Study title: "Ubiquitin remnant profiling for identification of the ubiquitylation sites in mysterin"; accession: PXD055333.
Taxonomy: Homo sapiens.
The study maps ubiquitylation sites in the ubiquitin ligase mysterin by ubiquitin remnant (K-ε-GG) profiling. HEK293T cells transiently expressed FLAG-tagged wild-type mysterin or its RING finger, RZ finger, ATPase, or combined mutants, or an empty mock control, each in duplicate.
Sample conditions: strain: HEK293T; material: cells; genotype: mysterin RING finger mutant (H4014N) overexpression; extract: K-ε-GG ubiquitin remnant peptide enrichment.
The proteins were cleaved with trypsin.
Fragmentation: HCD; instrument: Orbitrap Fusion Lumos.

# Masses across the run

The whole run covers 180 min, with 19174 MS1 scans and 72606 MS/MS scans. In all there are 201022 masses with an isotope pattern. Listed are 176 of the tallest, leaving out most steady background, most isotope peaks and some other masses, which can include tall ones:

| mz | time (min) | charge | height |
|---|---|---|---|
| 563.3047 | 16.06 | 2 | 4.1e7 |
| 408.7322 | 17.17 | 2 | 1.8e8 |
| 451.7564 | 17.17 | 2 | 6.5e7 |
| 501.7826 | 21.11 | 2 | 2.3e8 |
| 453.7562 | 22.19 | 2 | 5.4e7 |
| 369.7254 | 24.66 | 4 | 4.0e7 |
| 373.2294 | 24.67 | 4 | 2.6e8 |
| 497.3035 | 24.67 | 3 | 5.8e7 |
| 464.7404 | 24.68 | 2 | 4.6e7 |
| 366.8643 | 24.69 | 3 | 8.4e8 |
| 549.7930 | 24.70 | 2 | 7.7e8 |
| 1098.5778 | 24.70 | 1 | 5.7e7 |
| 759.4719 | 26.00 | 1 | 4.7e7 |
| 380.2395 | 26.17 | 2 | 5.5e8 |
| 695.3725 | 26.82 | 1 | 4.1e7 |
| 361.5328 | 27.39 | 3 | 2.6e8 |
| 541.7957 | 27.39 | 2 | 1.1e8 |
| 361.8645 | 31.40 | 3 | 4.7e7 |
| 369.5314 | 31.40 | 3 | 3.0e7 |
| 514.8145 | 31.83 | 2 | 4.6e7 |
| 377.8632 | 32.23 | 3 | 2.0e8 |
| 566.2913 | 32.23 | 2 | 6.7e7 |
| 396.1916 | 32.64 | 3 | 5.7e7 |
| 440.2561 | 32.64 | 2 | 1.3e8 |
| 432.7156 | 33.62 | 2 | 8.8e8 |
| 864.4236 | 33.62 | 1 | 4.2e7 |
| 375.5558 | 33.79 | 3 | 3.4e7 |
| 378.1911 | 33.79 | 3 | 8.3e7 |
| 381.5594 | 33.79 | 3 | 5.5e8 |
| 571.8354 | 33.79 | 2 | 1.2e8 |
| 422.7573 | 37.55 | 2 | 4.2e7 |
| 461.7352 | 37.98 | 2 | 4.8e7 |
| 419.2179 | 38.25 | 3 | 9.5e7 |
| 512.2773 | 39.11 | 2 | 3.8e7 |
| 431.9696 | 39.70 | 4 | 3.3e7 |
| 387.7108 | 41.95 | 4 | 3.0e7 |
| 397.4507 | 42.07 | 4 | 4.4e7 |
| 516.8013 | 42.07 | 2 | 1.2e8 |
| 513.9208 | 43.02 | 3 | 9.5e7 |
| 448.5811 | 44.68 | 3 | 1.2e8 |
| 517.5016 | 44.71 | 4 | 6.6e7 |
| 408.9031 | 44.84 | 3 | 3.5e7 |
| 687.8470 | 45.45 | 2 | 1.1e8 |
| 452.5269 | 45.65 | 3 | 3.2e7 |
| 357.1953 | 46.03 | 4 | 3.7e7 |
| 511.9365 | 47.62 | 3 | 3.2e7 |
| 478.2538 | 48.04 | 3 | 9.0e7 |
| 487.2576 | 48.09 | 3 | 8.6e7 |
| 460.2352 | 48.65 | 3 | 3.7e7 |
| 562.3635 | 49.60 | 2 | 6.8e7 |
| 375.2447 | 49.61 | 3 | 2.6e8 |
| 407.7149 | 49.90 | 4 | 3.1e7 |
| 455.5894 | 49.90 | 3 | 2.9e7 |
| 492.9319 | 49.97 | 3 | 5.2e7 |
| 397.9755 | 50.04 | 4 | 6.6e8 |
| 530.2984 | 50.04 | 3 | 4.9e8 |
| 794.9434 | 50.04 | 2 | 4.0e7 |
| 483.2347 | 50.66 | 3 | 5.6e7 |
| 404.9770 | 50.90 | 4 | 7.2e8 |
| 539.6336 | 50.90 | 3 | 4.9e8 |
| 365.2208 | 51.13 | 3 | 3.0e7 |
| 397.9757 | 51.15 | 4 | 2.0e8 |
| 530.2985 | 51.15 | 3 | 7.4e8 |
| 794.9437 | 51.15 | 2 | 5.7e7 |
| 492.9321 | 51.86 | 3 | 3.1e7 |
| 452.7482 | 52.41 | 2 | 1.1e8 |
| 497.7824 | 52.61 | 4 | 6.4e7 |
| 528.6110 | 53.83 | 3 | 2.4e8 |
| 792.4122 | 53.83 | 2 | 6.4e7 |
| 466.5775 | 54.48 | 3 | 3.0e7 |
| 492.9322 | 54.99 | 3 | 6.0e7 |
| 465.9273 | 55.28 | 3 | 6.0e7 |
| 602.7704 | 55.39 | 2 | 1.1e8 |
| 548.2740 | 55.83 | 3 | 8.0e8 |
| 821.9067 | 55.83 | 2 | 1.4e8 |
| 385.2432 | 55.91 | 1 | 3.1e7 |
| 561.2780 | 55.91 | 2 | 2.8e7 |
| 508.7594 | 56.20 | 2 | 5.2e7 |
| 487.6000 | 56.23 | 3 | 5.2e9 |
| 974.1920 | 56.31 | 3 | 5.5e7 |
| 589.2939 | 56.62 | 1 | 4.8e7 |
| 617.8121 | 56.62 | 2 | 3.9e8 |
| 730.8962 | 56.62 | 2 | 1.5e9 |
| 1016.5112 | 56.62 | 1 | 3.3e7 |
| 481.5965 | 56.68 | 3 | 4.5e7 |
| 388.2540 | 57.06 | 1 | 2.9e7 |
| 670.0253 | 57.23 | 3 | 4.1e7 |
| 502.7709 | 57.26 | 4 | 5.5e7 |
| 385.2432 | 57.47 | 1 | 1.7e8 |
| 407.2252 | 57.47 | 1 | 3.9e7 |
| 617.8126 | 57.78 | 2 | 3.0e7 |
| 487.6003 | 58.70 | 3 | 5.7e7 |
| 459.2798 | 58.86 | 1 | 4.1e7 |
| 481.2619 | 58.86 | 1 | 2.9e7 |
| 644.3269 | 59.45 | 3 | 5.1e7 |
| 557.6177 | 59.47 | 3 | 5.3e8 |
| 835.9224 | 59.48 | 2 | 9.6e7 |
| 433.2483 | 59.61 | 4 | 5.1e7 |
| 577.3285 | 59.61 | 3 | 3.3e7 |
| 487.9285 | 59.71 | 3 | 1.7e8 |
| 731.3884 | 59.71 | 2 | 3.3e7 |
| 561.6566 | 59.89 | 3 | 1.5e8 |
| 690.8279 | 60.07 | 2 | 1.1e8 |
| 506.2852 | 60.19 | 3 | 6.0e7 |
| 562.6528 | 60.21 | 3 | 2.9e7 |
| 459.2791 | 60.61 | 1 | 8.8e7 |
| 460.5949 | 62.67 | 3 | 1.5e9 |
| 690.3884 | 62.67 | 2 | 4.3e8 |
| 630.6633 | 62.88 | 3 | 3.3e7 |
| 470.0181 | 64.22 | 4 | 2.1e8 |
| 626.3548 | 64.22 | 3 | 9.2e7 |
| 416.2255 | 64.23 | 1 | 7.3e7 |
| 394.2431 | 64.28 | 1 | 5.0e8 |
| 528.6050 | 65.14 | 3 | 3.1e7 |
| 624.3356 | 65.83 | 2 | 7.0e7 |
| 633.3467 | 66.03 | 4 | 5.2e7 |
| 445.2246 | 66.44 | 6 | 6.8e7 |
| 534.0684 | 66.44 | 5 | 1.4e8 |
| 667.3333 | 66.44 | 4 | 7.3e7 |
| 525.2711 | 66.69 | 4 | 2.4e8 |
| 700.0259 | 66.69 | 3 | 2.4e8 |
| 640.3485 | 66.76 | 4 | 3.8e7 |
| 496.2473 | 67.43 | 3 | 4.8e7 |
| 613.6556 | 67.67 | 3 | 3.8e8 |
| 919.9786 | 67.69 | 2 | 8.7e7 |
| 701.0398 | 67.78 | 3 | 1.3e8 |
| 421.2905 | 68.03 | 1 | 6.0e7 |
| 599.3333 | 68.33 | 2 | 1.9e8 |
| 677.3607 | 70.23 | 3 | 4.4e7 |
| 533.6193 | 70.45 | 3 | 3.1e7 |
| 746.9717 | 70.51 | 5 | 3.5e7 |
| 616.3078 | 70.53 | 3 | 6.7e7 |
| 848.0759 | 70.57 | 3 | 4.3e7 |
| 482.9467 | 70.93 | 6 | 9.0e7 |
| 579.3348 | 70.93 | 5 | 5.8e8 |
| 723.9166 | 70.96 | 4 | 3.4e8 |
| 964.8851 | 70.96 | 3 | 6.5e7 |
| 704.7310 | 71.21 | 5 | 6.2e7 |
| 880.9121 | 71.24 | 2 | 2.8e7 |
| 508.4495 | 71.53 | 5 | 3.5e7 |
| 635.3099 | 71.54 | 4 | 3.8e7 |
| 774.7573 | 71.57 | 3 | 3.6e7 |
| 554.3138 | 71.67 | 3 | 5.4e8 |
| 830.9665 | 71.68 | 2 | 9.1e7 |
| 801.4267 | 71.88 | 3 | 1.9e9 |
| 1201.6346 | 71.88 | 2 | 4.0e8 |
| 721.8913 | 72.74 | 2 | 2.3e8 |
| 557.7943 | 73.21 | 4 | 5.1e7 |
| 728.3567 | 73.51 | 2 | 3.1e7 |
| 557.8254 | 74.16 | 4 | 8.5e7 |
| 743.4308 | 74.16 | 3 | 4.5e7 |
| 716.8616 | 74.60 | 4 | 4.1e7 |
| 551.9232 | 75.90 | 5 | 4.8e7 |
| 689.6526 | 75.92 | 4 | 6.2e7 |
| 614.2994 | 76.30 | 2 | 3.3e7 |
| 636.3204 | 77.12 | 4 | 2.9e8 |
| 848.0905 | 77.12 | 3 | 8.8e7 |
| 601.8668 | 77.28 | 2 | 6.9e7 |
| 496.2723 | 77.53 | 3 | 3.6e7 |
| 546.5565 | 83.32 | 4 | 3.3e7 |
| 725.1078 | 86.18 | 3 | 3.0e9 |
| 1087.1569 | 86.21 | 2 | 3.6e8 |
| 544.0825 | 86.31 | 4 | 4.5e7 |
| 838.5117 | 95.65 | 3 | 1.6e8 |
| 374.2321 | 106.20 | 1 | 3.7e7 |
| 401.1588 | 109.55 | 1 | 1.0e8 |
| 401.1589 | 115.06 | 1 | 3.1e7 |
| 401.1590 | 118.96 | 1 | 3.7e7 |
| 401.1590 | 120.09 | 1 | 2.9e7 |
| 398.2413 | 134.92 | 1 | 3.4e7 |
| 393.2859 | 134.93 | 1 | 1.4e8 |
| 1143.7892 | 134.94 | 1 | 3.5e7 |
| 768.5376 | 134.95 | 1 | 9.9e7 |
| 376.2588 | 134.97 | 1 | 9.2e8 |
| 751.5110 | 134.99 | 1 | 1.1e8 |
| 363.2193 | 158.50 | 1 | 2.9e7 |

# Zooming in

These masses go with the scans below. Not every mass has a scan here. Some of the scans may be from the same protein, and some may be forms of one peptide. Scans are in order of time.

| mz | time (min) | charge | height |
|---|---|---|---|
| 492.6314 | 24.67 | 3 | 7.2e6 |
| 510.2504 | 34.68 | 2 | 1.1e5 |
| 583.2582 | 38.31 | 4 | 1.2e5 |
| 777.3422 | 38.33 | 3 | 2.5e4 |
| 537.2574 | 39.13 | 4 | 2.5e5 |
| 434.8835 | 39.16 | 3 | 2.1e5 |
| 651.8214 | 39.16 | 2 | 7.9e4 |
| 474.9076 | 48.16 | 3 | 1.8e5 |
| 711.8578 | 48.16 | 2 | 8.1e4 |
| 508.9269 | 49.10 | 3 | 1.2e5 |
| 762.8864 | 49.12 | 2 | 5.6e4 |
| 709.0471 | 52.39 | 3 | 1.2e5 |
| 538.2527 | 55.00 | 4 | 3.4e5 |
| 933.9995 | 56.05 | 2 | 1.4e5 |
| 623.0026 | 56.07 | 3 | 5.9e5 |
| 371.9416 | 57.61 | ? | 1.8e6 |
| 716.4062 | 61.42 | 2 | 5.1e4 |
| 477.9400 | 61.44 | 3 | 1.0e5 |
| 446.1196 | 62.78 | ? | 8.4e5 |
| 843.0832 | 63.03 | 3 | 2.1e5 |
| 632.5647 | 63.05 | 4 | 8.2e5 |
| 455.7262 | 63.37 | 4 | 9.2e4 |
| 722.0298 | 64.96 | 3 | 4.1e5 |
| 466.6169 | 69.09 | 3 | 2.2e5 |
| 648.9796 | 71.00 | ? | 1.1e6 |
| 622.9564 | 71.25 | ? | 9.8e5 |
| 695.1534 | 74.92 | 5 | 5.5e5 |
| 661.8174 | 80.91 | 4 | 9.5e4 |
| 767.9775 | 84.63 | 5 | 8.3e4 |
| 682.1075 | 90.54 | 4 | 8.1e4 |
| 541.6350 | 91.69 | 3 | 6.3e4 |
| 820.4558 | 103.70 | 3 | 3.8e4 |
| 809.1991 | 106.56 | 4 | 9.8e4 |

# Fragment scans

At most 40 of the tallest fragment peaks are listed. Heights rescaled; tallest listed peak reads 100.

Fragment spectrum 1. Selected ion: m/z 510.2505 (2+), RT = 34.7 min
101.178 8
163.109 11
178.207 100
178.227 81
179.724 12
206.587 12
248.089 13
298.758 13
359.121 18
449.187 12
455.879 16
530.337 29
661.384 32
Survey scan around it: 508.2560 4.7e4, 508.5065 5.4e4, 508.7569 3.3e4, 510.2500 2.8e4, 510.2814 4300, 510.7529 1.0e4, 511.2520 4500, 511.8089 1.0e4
What each peak is:
y_3 +LK[GG]R	530.337
y_4 +M	661.384
b_3 +DDQ	359.121
Best match: DDQMLK[GG]R
Probability correct: 0.45
Source protein: Importin subunit alpha-1 (KPNA2, P52292), if the peptide is right

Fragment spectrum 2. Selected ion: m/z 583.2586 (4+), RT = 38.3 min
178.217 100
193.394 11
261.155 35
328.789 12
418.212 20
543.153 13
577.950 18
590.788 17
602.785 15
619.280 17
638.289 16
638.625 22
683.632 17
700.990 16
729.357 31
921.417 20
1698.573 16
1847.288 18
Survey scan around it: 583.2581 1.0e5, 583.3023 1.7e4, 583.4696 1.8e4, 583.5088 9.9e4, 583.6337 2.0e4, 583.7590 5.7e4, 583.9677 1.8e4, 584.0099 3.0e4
What each peak is:
y_2 +NK	261.155
y_11(2+)	729.357
y_14(2+) +C[Carbamidomethyl]SH	921.417
y_15(3+) +A	638.289
y_17(3+) +ST	700.990
y_15(3+) 13C	638.625
Best match: DNSTAC[Carbamidomethyl]SHPVTK[GG]HEFEDNK
Probability correct: 0.85
Also possible: DNSTAC[Carbamidomethyl]SHPVTKHEFEDNK[GG] - 0.05
Source protein: Zinc finger CCCH domain-containing protein 7A (ZC3H7A, Q8IWR0)

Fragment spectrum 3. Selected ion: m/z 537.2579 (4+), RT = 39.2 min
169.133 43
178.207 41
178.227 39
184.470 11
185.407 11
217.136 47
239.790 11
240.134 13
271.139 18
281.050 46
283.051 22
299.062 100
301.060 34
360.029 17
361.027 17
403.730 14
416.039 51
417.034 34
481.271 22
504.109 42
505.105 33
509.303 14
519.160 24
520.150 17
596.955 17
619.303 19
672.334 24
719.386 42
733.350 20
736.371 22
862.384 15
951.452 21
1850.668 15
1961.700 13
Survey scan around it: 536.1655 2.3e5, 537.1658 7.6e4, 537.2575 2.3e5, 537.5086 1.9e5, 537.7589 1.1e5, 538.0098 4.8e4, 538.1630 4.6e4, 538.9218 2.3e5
What each peak is:
y_7	619.303
y_8 +N	733.350
y_9 +E	862.384
y_13(2+)	672.334
y_14(2+) +K	736.371
y_18(2+)	951.452
a_2	217.136
Best match: LMGEDEKPAAK[GG]ENSEGAGAK
Probability correct: 0.75
Also possible: LMGEDEK[GG]PAAKENSEGAGAK - 0.15
Source protein: Prefoldin subunit 2 (PFDN2, Q9UHV9)

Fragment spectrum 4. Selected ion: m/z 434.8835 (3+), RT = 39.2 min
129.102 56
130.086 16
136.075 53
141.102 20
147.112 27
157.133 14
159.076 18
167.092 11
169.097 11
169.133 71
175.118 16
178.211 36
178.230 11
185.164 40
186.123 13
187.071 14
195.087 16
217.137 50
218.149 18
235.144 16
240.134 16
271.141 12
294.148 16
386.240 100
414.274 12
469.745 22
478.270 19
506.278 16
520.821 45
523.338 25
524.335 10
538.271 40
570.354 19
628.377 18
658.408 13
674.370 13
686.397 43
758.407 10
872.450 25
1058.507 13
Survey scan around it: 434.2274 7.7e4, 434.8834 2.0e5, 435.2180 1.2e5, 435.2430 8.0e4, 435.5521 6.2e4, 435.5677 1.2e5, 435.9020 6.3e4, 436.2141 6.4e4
What each peak is:
y_1 +K	147.112
y_2 +A	218.149
y_4 +PA	386.240
y_5 +K[GG]	628.377
y_7 +DE	872.450
y_9 +GE	1058.507
y_1-18	129.102
y_1-17	130.086
a_2	217.137
internal PAA	240.134
Best match: LMGEDEK[GG]PAAK
Probability correct: 0.99
Source protein: Prefoldin subunit 2 (PFDN2, Q9UHV9)

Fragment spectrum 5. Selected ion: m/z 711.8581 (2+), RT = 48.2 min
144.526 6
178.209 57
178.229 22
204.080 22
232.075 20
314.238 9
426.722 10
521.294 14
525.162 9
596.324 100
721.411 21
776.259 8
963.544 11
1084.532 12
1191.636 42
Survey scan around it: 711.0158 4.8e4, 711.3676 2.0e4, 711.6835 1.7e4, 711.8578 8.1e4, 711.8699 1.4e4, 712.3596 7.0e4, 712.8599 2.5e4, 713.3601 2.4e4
What each peak is:
y_5	521.294
y_7 +SI	721.411
y_8 +K[GG]	963.544
y_10 +PM	1191.636
y_10(2+)	596.324
b_2 +C[Carbamidomethyl]A	232.075
a_2	204.080
Best match: C[Carbamidomethyl]APMK[GG]SISSSLK
Probability correct: 0.90
Source protein: Transmembrane protein 184B (TMEM184B, Q9Y519)

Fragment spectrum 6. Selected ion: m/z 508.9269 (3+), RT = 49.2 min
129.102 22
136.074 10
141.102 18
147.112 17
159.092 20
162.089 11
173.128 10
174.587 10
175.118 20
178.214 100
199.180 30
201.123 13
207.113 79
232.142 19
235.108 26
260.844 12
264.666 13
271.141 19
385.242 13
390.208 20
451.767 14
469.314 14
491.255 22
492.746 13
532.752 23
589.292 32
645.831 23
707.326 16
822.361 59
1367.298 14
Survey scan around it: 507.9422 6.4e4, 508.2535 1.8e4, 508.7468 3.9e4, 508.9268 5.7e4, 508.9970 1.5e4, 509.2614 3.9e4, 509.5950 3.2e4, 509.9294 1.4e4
What each peak is:
y_1 +R	175.118
y_3 +SQ	390.208
y_4 +T	491.255
y_6 +SE	707.326
y_7 +D	822.361
y_8(2+) +K[GG]	532.752
y_9(2+) +L	589.292
y_10(2+) +L	645.831
b_2 +SF	235.108
a_2	207.113
internal LLK[GG]	469.314
Best match: SFLLK[GG]DSETSQR
Probability correct: 0.99
Source protein: Serine hydroxymethyltransferase, mitochondrial (SHMT2, P34897)

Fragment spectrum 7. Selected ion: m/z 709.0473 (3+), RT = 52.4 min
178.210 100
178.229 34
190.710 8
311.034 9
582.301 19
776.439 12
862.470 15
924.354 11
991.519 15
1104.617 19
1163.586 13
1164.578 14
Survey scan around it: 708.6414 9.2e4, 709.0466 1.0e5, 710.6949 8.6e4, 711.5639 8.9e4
What each peak is:
y_10	1163.586
y_10(2+)	582.301
b_8	776.439
Best match: LNHVAAGLVSPSLK[GG]SDTSSK
Probability correct: 0.50
Also possible: LNHVAAGLVSPSLKSDTSSK[GG] - 0.05
Source protein: Serine/arginine-rich splicing factor 11 (SRSF11, Q05519), if the peptide is right

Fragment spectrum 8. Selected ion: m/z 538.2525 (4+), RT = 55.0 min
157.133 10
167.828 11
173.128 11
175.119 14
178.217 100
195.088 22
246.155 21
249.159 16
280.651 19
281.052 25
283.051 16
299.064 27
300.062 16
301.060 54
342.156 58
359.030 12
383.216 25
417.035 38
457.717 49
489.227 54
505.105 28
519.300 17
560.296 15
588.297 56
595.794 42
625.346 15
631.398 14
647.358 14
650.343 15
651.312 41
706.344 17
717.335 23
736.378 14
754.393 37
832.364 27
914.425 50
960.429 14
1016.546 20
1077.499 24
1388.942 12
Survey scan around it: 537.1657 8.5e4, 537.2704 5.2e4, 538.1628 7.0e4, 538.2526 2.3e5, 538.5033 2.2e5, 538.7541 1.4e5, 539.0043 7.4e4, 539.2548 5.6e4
What each peak is:
y_1 +R	175.119
y_2 +A	246.155
y_3 +H	383.216
y_4 +K[GG]	625.346
y_5 +E	754.393
y_6 +C[Carbamidomethyl]	914.425
y_6(2+)	457.717
y_7 +Y	1077.499
y_8(2+) +I	595.794
b_2 +GH	195.088
b_3 +F	342.156
b_4 +F	489.227
b_5 +V	588.297
b_6 +E	717.335
b_7 +D	832.364
b_8 +Q	960.429
y_5-18	736.378
y_9-17(2+)	651.312
a_5	560.296
Best match: GHFFVEDQIYC[Carbamidomethyl]EK[GG]HAR
Probability correct: 0.99
Source protein: PDZ and LIM domain protein 1 (PDLIM1, O00151)

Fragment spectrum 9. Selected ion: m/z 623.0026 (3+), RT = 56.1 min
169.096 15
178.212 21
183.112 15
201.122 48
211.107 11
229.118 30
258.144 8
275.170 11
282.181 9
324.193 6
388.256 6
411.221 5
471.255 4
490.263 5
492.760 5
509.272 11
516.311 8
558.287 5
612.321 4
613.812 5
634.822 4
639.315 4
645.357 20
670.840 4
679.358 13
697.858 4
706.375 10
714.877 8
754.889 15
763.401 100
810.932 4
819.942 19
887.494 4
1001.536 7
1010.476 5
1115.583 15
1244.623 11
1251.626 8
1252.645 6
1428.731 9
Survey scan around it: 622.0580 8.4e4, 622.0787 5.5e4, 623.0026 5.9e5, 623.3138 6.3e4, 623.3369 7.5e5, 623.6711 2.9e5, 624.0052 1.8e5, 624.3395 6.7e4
What each peak is:
y_2 +QK	275.170
y_3 +I	388.256
y_4 +Q	516.311
y_5 +E	645.357
y_6 +K[GG]	887.494
y_7 +N	1001.536
y_8 +N	1115.583
y_8(2+)	558.287
y_9 +E	1244.623
y_10(2+) +L	679.358
y_11 +A	1428.731
y_11(2+)	714.877
y_12(2+) +P	763.401
y_12(3+)	509.272
y_13(2+) +L	819.942
b_2 +EV	229.118
y_2-17	258.144
y_7-17(2+)	492.760
y_9-18(2+)	613.812
y_10-17(2+)	670.840
y_12-17(2+)	754.889
y_13-18(2+)	810.932
b_2-18	211.107
b_3-18	324.193
a_2	201.122
internal PA	169.096
internal LPA	282.181
internal PALE	411.221
Best match: EVLPALENNK[GG]EQIQK
Probability correct: 0.99
Source protein: Prefoldin subunit 2 (PFDN2, Q9UHV9)

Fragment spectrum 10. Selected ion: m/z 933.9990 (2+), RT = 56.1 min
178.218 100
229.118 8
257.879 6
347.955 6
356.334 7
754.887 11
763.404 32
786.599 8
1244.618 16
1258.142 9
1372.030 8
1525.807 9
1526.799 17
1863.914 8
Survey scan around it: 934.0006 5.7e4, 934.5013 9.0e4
Same neutral mass as scan 9, at another charge and at about the same time. Recurring here: scan 9's b_2, y_9 and y_12(2+).
What each peak is:
y_9	1244.618
y_12 +PAL	1525.807
y_12(2+)	763.404
b_2 +EV	229.118
y_12-17(2+)	754.887
Best match: EVLPALENNK[GG]EQIQK
Probability correct: 0.55
Source protein: Prefoldin subunit 2 (PFDN2, Q9UHV9), if the peptide is right

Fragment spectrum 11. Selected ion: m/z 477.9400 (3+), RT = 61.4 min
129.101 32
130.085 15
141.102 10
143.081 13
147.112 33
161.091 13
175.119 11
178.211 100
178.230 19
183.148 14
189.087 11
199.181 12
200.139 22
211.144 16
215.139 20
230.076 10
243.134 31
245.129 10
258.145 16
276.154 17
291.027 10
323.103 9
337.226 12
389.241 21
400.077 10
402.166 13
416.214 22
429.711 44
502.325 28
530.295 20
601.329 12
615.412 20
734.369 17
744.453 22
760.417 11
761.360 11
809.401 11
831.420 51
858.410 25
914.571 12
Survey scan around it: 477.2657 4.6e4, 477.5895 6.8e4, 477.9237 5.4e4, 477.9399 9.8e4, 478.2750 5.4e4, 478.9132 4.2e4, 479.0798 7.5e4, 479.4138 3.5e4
What each peak is:
y_1 +K	147.112
y_2 +E	276.154
y_3 +L	389.241
y_4 +L	502.325
y_5 +I	615.412
y_6 +E	744.453
y_8 +GI	914.571
b_2 +ST	189.087
y_1-18	129.101
y_1-17	130.085
y_2-18	258.145
a_2	161.091
Best match: STSK[GG]GIEILLEK
Probability correct: 0.99
Source protein: Pumilio homolog 3 (PUM3, Q15397)

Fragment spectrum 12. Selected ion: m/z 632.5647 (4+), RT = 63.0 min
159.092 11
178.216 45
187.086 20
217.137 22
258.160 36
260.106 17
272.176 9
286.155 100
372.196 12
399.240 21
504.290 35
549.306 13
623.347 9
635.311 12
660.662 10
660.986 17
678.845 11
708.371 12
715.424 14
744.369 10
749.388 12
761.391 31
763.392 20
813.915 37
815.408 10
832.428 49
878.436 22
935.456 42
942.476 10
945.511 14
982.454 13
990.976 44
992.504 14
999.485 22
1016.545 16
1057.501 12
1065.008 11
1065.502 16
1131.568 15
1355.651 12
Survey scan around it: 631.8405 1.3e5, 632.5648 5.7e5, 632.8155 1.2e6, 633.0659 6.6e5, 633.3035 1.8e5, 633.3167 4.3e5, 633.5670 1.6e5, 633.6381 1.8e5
What each peak is:
y_3 +SK[GG]R	504.290
y_5 +QE	761.391
y_6 +A	832.428
y_7 +I	945.511
y_8 +A	1016.545
y_9 +D	1131.568
y_13(2+)	763.392
y_14(2+) +T	813.915
y_15(2+) +E	878.436
y_16(2+) +N	935.456
y_17(2+) +Q	999.485
y_18(2+) +M	1065.008
b_2 +VW	286.155
b_3 +I	399.240
y_5-17	744.369
y_5-18(2+)	372.196
y_6-17	815.408
y_17-17(2+)	990.976
a_2	258.160
internal MQ	260.106
imm(W)	159.092
y_18(2+) 13C	1065.502
Best match: VWIMQNETGISHDAIAQESK[GG]R
Probability correct: 0.99
Source protein: Zinc finger CCCH domain-containing protein 7A (ZC3H7A, Q8IWR0)

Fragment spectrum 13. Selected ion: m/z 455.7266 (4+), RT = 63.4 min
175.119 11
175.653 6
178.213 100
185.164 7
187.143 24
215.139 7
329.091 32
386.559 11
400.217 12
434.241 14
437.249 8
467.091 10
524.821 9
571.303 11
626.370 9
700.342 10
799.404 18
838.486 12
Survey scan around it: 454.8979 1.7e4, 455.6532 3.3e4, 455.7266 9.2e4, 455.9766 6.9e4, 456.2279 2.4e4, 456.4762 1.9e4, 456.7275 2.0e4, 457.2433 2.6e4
What each peak is:
y_4	434.241
y_5 +H	571.303
y_6 +E	700.342
y_7 +V	799.404
y_7(2+)	400.217
b_3-18	329.091
Best match: EGC[Carbamidomethyl]FAK[GG]TLVEHVGMK
Probability correct: 0.90
Source protein: Pumilio homolog 3 (PUM3, Q15397)

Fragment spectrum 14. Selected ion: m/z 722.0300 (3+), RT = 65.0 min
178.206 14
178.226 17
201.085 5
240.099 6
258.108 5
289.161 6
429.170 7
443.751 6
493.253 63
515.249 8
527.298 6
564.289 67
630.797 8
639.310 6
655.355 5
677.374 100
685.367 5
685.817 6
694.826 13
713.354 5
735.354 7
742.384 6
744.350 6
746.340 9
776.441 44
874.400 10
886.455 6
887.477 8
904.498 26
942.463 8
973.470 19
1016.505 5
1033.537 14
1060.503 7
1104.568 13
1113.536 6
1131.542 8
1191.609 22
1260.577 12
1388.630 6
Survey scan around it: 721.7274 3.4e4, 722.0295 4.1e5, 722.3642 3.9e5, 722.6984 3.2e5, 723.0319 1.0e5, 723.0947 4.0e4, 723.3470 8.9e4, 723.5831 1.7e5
What each peak is:
y_2 +NR	289.161
y_4 +GF	493.253
y_5 +A	564.289
y_6 +I	677.374
y_7 +V	776.441
y_8 +Q	904.498
y_9 +E	1033.537
y_10 +A	1104.568
y_11 +S	1191.609
b_8	746.340
b_10 +GA	874.400
b_11 +V	973.470
b_12 +S	1060.503
b_13 +A	1131.542
b_14 +E	1260.577
b_14(2+)	630.797
b_15 +Q	1388.630
b_15(2+)	694.826
b_16(2+) +V	744.350
y_8-17	887.477
y_9-17	1016.505
y_17-17(2+)	886.455
b_6-18	429.170
b_13-18	1113.536
b_15-18(2+)	685.817
b_16-18(2+)	735.354
internal AE	201.085
internal EQ-18	240.099
internal EQ	258.108
Best match: SSGSGAGK[GG]GAVSAEQVIAGFNR
Probability correct: 0.99
Source protein: Prefoldin subunit 2 (PFDN2, Q9UHV9)

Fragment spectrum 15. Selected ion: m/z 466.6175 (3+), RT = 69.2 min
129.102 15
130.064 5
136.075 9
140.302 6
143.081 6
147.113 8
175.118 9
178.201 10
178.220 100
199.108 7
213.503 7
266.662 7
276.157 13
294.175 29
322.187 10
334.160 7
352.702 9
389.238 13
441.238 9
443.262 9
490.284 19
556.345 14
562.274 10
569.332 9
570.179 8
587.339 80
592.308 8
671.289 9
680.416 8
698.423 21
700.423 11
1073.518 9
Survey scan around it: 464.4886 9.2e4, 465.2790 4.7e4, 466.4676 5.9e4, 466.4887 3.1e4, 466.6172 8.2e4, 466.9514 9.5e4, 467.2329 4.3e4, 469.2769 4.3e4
What each peak is:
y_1 +K	147.113
y_2 +E	276.157
y_3 +L	389.238
y_4 +T	490.284
y_5 +P	587.339
y_5(2+)	294.175
y_6 +I	700.423
b_2 +AA	143.081
b_6	698.423
y_1-18	129.102
y_5-18	569.332
b_6-18	680.416
internal PT	199.108
internal PTLE	441.238
internal LK[GG]S	443.262
internal LK[GG]SL	556.345
Best match: AALK[GG]SLIPTLEK
Probability correct: 0.99
Source protein: Pumilio homolog 3 (PUM3, Q15397)

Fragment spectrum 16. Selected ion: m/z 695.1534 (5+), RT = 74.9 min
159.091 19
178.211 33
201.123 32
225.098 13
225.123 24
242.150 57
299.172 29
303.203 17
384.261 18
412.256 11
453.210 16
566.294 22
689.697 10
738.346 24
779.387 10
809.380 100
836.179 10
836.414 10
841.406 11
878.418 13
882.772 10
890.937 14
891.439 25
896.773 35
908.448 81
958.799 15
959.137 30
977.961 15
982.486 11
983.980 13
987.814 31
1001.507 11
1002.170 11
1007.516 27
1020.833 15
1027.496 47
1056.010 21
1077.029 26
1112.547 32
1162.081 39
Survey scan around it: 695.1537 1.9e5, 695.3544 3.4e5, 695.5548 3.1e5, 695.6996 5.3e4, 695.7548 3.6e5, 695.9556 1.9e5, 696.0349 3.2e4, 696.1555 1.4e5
What each peak is: none
Best match: unknown

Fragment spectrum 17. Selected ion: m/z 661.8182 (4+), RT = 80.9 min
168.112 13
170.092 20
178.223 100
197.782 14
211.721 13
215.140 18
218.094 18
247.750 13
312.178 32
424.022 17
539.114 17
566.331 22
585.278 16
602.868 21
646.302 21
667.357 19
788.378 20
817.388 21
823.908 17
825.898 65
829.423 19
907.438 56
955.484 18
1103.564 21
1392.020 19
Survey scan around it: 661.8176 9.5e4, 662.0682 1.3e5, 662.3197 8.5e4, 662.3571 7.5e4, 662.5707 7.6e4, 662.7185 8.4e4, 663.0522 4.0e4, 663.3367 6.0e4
What each peak is:
y_2 +HR	312.178
y_5 +SAD	585.278
y_8 +LYK[GG]	1103.564
y_13(2+)	825.898
y_14(2+) +Y	907.438
y_12-18(2+)	788.378
y_13-17(2+)	817.388
a_2	218.094
Best match: NMLTEELYGNTFQLYK[GG]SADHR
Probability correct: 0.90
Source protein: Pumilio homolog 3 (PUM3, Q15397)

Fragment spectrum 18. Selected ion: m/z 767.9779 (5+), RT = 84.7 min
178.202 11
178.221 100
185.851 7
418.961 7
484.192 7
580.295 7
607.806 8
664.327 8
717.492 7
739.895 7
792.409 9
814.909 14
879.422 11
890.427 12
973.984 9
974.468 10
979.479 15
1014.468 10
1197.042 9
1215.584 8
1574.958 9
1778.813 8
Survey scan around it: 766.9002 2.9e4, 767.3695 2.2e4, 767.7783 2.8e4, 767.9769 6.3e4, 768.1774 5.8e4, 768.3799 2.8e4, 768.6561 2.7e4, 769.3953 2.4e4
What each peak is:
y_9	1014.468
y_11(2+) +SL	607.806
y_12(2+) +I	664.327
y_15(2+) +DSV	814.909
y_16(2+) +E	879.422
y_18(2+) +SI	979.479
b_8	792.409
b_17	1778.813
b_19-17(2+)	974.468
Best match: HVGDLGNVTADK[GG]DGVADVSIEDSVISLSGDHC[Carbamidomethyl]IIGR at M+1
Probability correct: 0.60
Source protein: Superoxide dismutase [Cu-Zn] (SOD1, P00441), if the peptide is right

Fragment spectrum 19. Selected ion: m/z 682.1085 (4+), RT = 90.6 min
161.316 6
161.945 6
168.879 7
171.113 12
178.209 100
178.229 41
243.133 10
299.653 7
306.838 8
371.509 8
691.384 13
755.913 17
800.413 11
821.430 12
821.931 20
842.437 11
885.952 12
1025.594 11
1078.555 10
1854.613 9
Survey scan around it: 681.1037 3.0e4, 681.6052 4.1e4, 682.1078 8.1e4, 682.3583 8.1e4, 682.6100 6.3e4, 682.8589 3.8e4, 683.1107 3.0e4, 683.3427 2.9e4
What each peak is:
y_9	1025.594
y_12(2+) +LNE	691.384
y_13(2+) +E	755.913
y_14(2+) +M	821.430
y_15(2+) +E	885.952
b_2 +GL	171.113
b_8	842.437
y_14(2+) 13C	821.931
Best match: GLASK[GG]AAELEMELNEHSLVIDTLK
Probability correct: 0.90
Source protein: Prefoldin subunit 2 (PFDN2, Q9UHV9)

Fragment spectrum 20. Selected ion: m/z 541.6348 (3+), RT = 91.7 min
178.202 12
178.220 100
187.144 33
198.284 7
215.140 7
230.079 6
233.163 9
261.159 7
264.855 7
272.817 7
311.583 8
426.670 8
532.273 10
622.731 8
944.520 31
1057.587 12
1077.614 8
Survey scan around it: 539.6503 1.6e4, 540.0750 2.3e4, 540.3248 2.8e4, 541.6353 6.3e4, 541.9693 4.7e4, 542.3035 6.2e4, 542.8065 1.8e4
What each peak is:
y_4	532.273
y_7 +GK[GG]I	944.520
y_8 +L	1057.587
b_2 +TL	215.140
a_2	187.144
Best match: TLFGFLGK[GG]IDELR
Probability correct: 0.90
Source protein: Serine/arginine-rich splicing factor 11 (SRSF11, Q05519)

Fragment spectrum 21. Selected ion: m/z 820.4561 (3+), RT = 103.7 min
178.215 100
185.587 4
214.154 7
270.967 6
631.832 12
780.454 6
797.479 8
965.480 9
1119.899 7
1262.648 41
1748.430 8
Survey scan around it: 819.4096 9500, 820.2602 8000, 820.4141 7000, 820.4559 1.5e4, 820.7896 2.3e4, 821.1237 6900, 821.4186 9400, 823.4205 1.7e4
What each peak is:
y_7	965.480
y_10 +PSI	1262.648
y_10(2+)	631.832
b_7	797.479
b_7-17	780.454
a_2	214.154
Best match: QIIISEIISSLPSIVNDK[GG]YGR
Probability correct: 0.60
Source protein: Pumilio homolog 3 (PUM3, Q15397), if the peptide is right

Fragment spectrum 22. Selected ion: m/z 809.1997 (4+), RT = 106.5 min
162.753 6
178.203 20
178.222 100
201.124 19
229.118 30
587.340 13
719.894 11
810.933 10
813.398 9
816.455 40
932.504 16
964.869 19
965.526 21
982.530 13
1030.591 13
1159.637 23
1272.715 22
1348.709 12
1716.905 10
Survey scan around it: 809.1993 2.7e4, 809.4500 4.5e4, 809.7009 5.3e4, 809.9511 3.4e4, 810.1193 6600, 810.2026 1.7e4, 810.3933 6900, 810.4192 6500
What each peak is:
y_5	587.340
y_7 +TQ	816.455
y_9 +TL	1030.591
y_10 +E	1159.637
y_11 +I	1272.715
y_23(3+)	932.504
y_24(3+) +P	964.869
b_2 +EV	229.118
a_2	201.124
Best match: EVLPALENNKEQIQK[GG]IIETLTQQLQAK
Probability correct: 0.50
Also possible: EVLPALENNK[GG]EQIQKIIETLTQQLQAK - 0.40
Source protein: Prefoldin subunit 2 (PFDN2, Q9UHV9)

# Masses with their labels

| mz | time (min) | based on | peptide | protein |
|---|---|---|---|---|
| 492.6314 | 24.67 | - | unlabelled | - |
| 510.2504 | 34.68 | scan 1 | DDQMLK[GG]R (only a guess) | KPNA2, if the peptide is right |
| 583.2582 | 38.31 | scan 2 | DNSTAC[Carbamidomethyl]SHPVTK[GG]HEFEDNK (site uncertain) | ZC3H7A |
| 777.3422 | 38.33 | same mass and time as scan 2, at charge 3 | DNSTAC[Carbamidomethyl]SHPVTK[GG]HEFEDNK (site uncertain) | ZC3H7A |
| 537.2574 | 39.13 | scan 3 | LMGEDEKPAAK[GG]ENSEGAGAK (site uncertain) | PFDN2 |
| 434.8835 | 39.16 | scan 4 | LMGEDEK[GG]PAAK | PFDN2 |
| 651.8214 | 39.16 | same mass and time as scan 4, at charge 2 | LMGEDEK[GG]PAAK | PFDN2 |
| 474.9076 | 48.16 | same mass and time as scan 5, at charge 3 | C[Carbamidomethyl]APMK[GG]SISSSLK | TMEM184B |
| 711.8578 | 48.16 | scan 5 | C[Carbamidomethyl]APMK[GG]SISSSLK | TMEM184B |
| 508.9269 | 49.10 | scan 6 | SFLLK[GG]DSETSQR | SHMT2 |
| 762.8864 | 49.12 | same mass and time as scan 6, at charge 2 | SFLLK[GG]DSETSQR | SHMT2 |
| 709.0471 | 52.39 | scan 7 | LNHVAAGLVSPSLK[GG]SDTSSK (uncertain) | SRSF11, if the peptide is right |
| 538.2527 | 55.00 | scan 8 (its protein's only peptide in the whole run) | GHFFVEDQIYC[Carbamidomethyl]EK[GG]HAR | PDLIM1 (rests on one peptide) |
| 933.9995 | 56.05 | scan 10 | EVLPALENNK[GG]EQIQK (uncertain) | PFDN2, if the peptide is right |
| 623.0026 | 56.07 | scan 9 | EVLPALENNK[GG]EQIQK | PFDN2 |
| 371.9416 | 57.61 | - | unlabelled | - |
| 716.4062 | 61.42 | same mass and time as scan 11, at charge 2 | STSK[GG]GIEILLEK | PUM3 |
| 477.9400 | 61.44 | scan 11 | STSK[GG]GIEILLEK | PUM3 |
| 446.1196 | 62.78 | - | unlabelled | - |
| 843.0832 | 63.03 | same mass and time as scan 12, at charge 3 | VWIMQNETGISHDAIAQESK[GG]R | ZC3H7A |
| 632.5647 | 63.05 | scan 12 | VWIMQNETGISHDAIAQESK[GG]R | ZC3H7A |
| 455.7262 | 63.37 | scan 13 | EGC[Carbamidomethyl]FAK[GG]TLVEHVGMK | PUM3 |
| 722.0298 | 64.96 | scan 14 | SSGSGAGK[GG]GAVSAEQVIAGFNR | PFDN2 |
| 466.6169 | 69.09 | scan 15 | AALK[GG]SLIPTLEK | PUM3 |
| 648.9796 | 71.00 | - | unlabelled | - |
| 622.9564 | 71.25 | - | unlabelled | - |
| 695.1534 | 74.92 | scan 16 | unlabelled | - |
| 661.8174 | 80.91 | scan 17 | NMLTEELYGNTFQLYK[GG]SADHR | PUM3 |
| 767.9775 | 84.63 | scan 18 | HVGDLGNVTADK[GG]DGVADVSIEDSVISLSGDHC[Carbamidomethyl]IIGR at M+1 (uncertain) | SOD1, if the peptide is right |
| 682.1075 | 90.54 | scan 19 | GLASK[GG]AAELEMELNEHSLVIDTLK | PFDN2 |
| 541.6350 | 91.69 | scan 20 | TLFGFLGK[GG]IDELR | SRSF11 |
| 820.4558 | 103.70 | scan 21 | QIIISEIISSLPSIVNDK[GG]YGR (uncertain) | PUM3, if the peptide is right |
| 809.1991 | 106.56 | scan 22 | EVLPALENNKEQIQK[GG]IIETLTQQLQAK (site uncertain) | PFDN2 |

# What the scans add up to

- Scans 2 and 12: 2 peptides of Zinc finger CCCH domain-containing protein 7A (ZC3H7A, Q8IWR0). These scans cover residues 589-607 and 660-680 of its 971 residues.
- Scans 3, 4, 9, 14, 19 and 22: 6 peptides of Prefoldin subunit 2 (PFDN2, Q9UHV9). These scans cover residues 11-32, 39-62, 85-111 and 126-145 of its 154 residues. Scan 10 may belong here too.
- Scans 11, 13, 15 and 17: 4 peptides of Pumilio homolog 3 (PUM3, Q15397). These scans cover residues 269-289, 574-588, 620-631 and 634-645 of its 648 residues. Scan 21 may belong here too.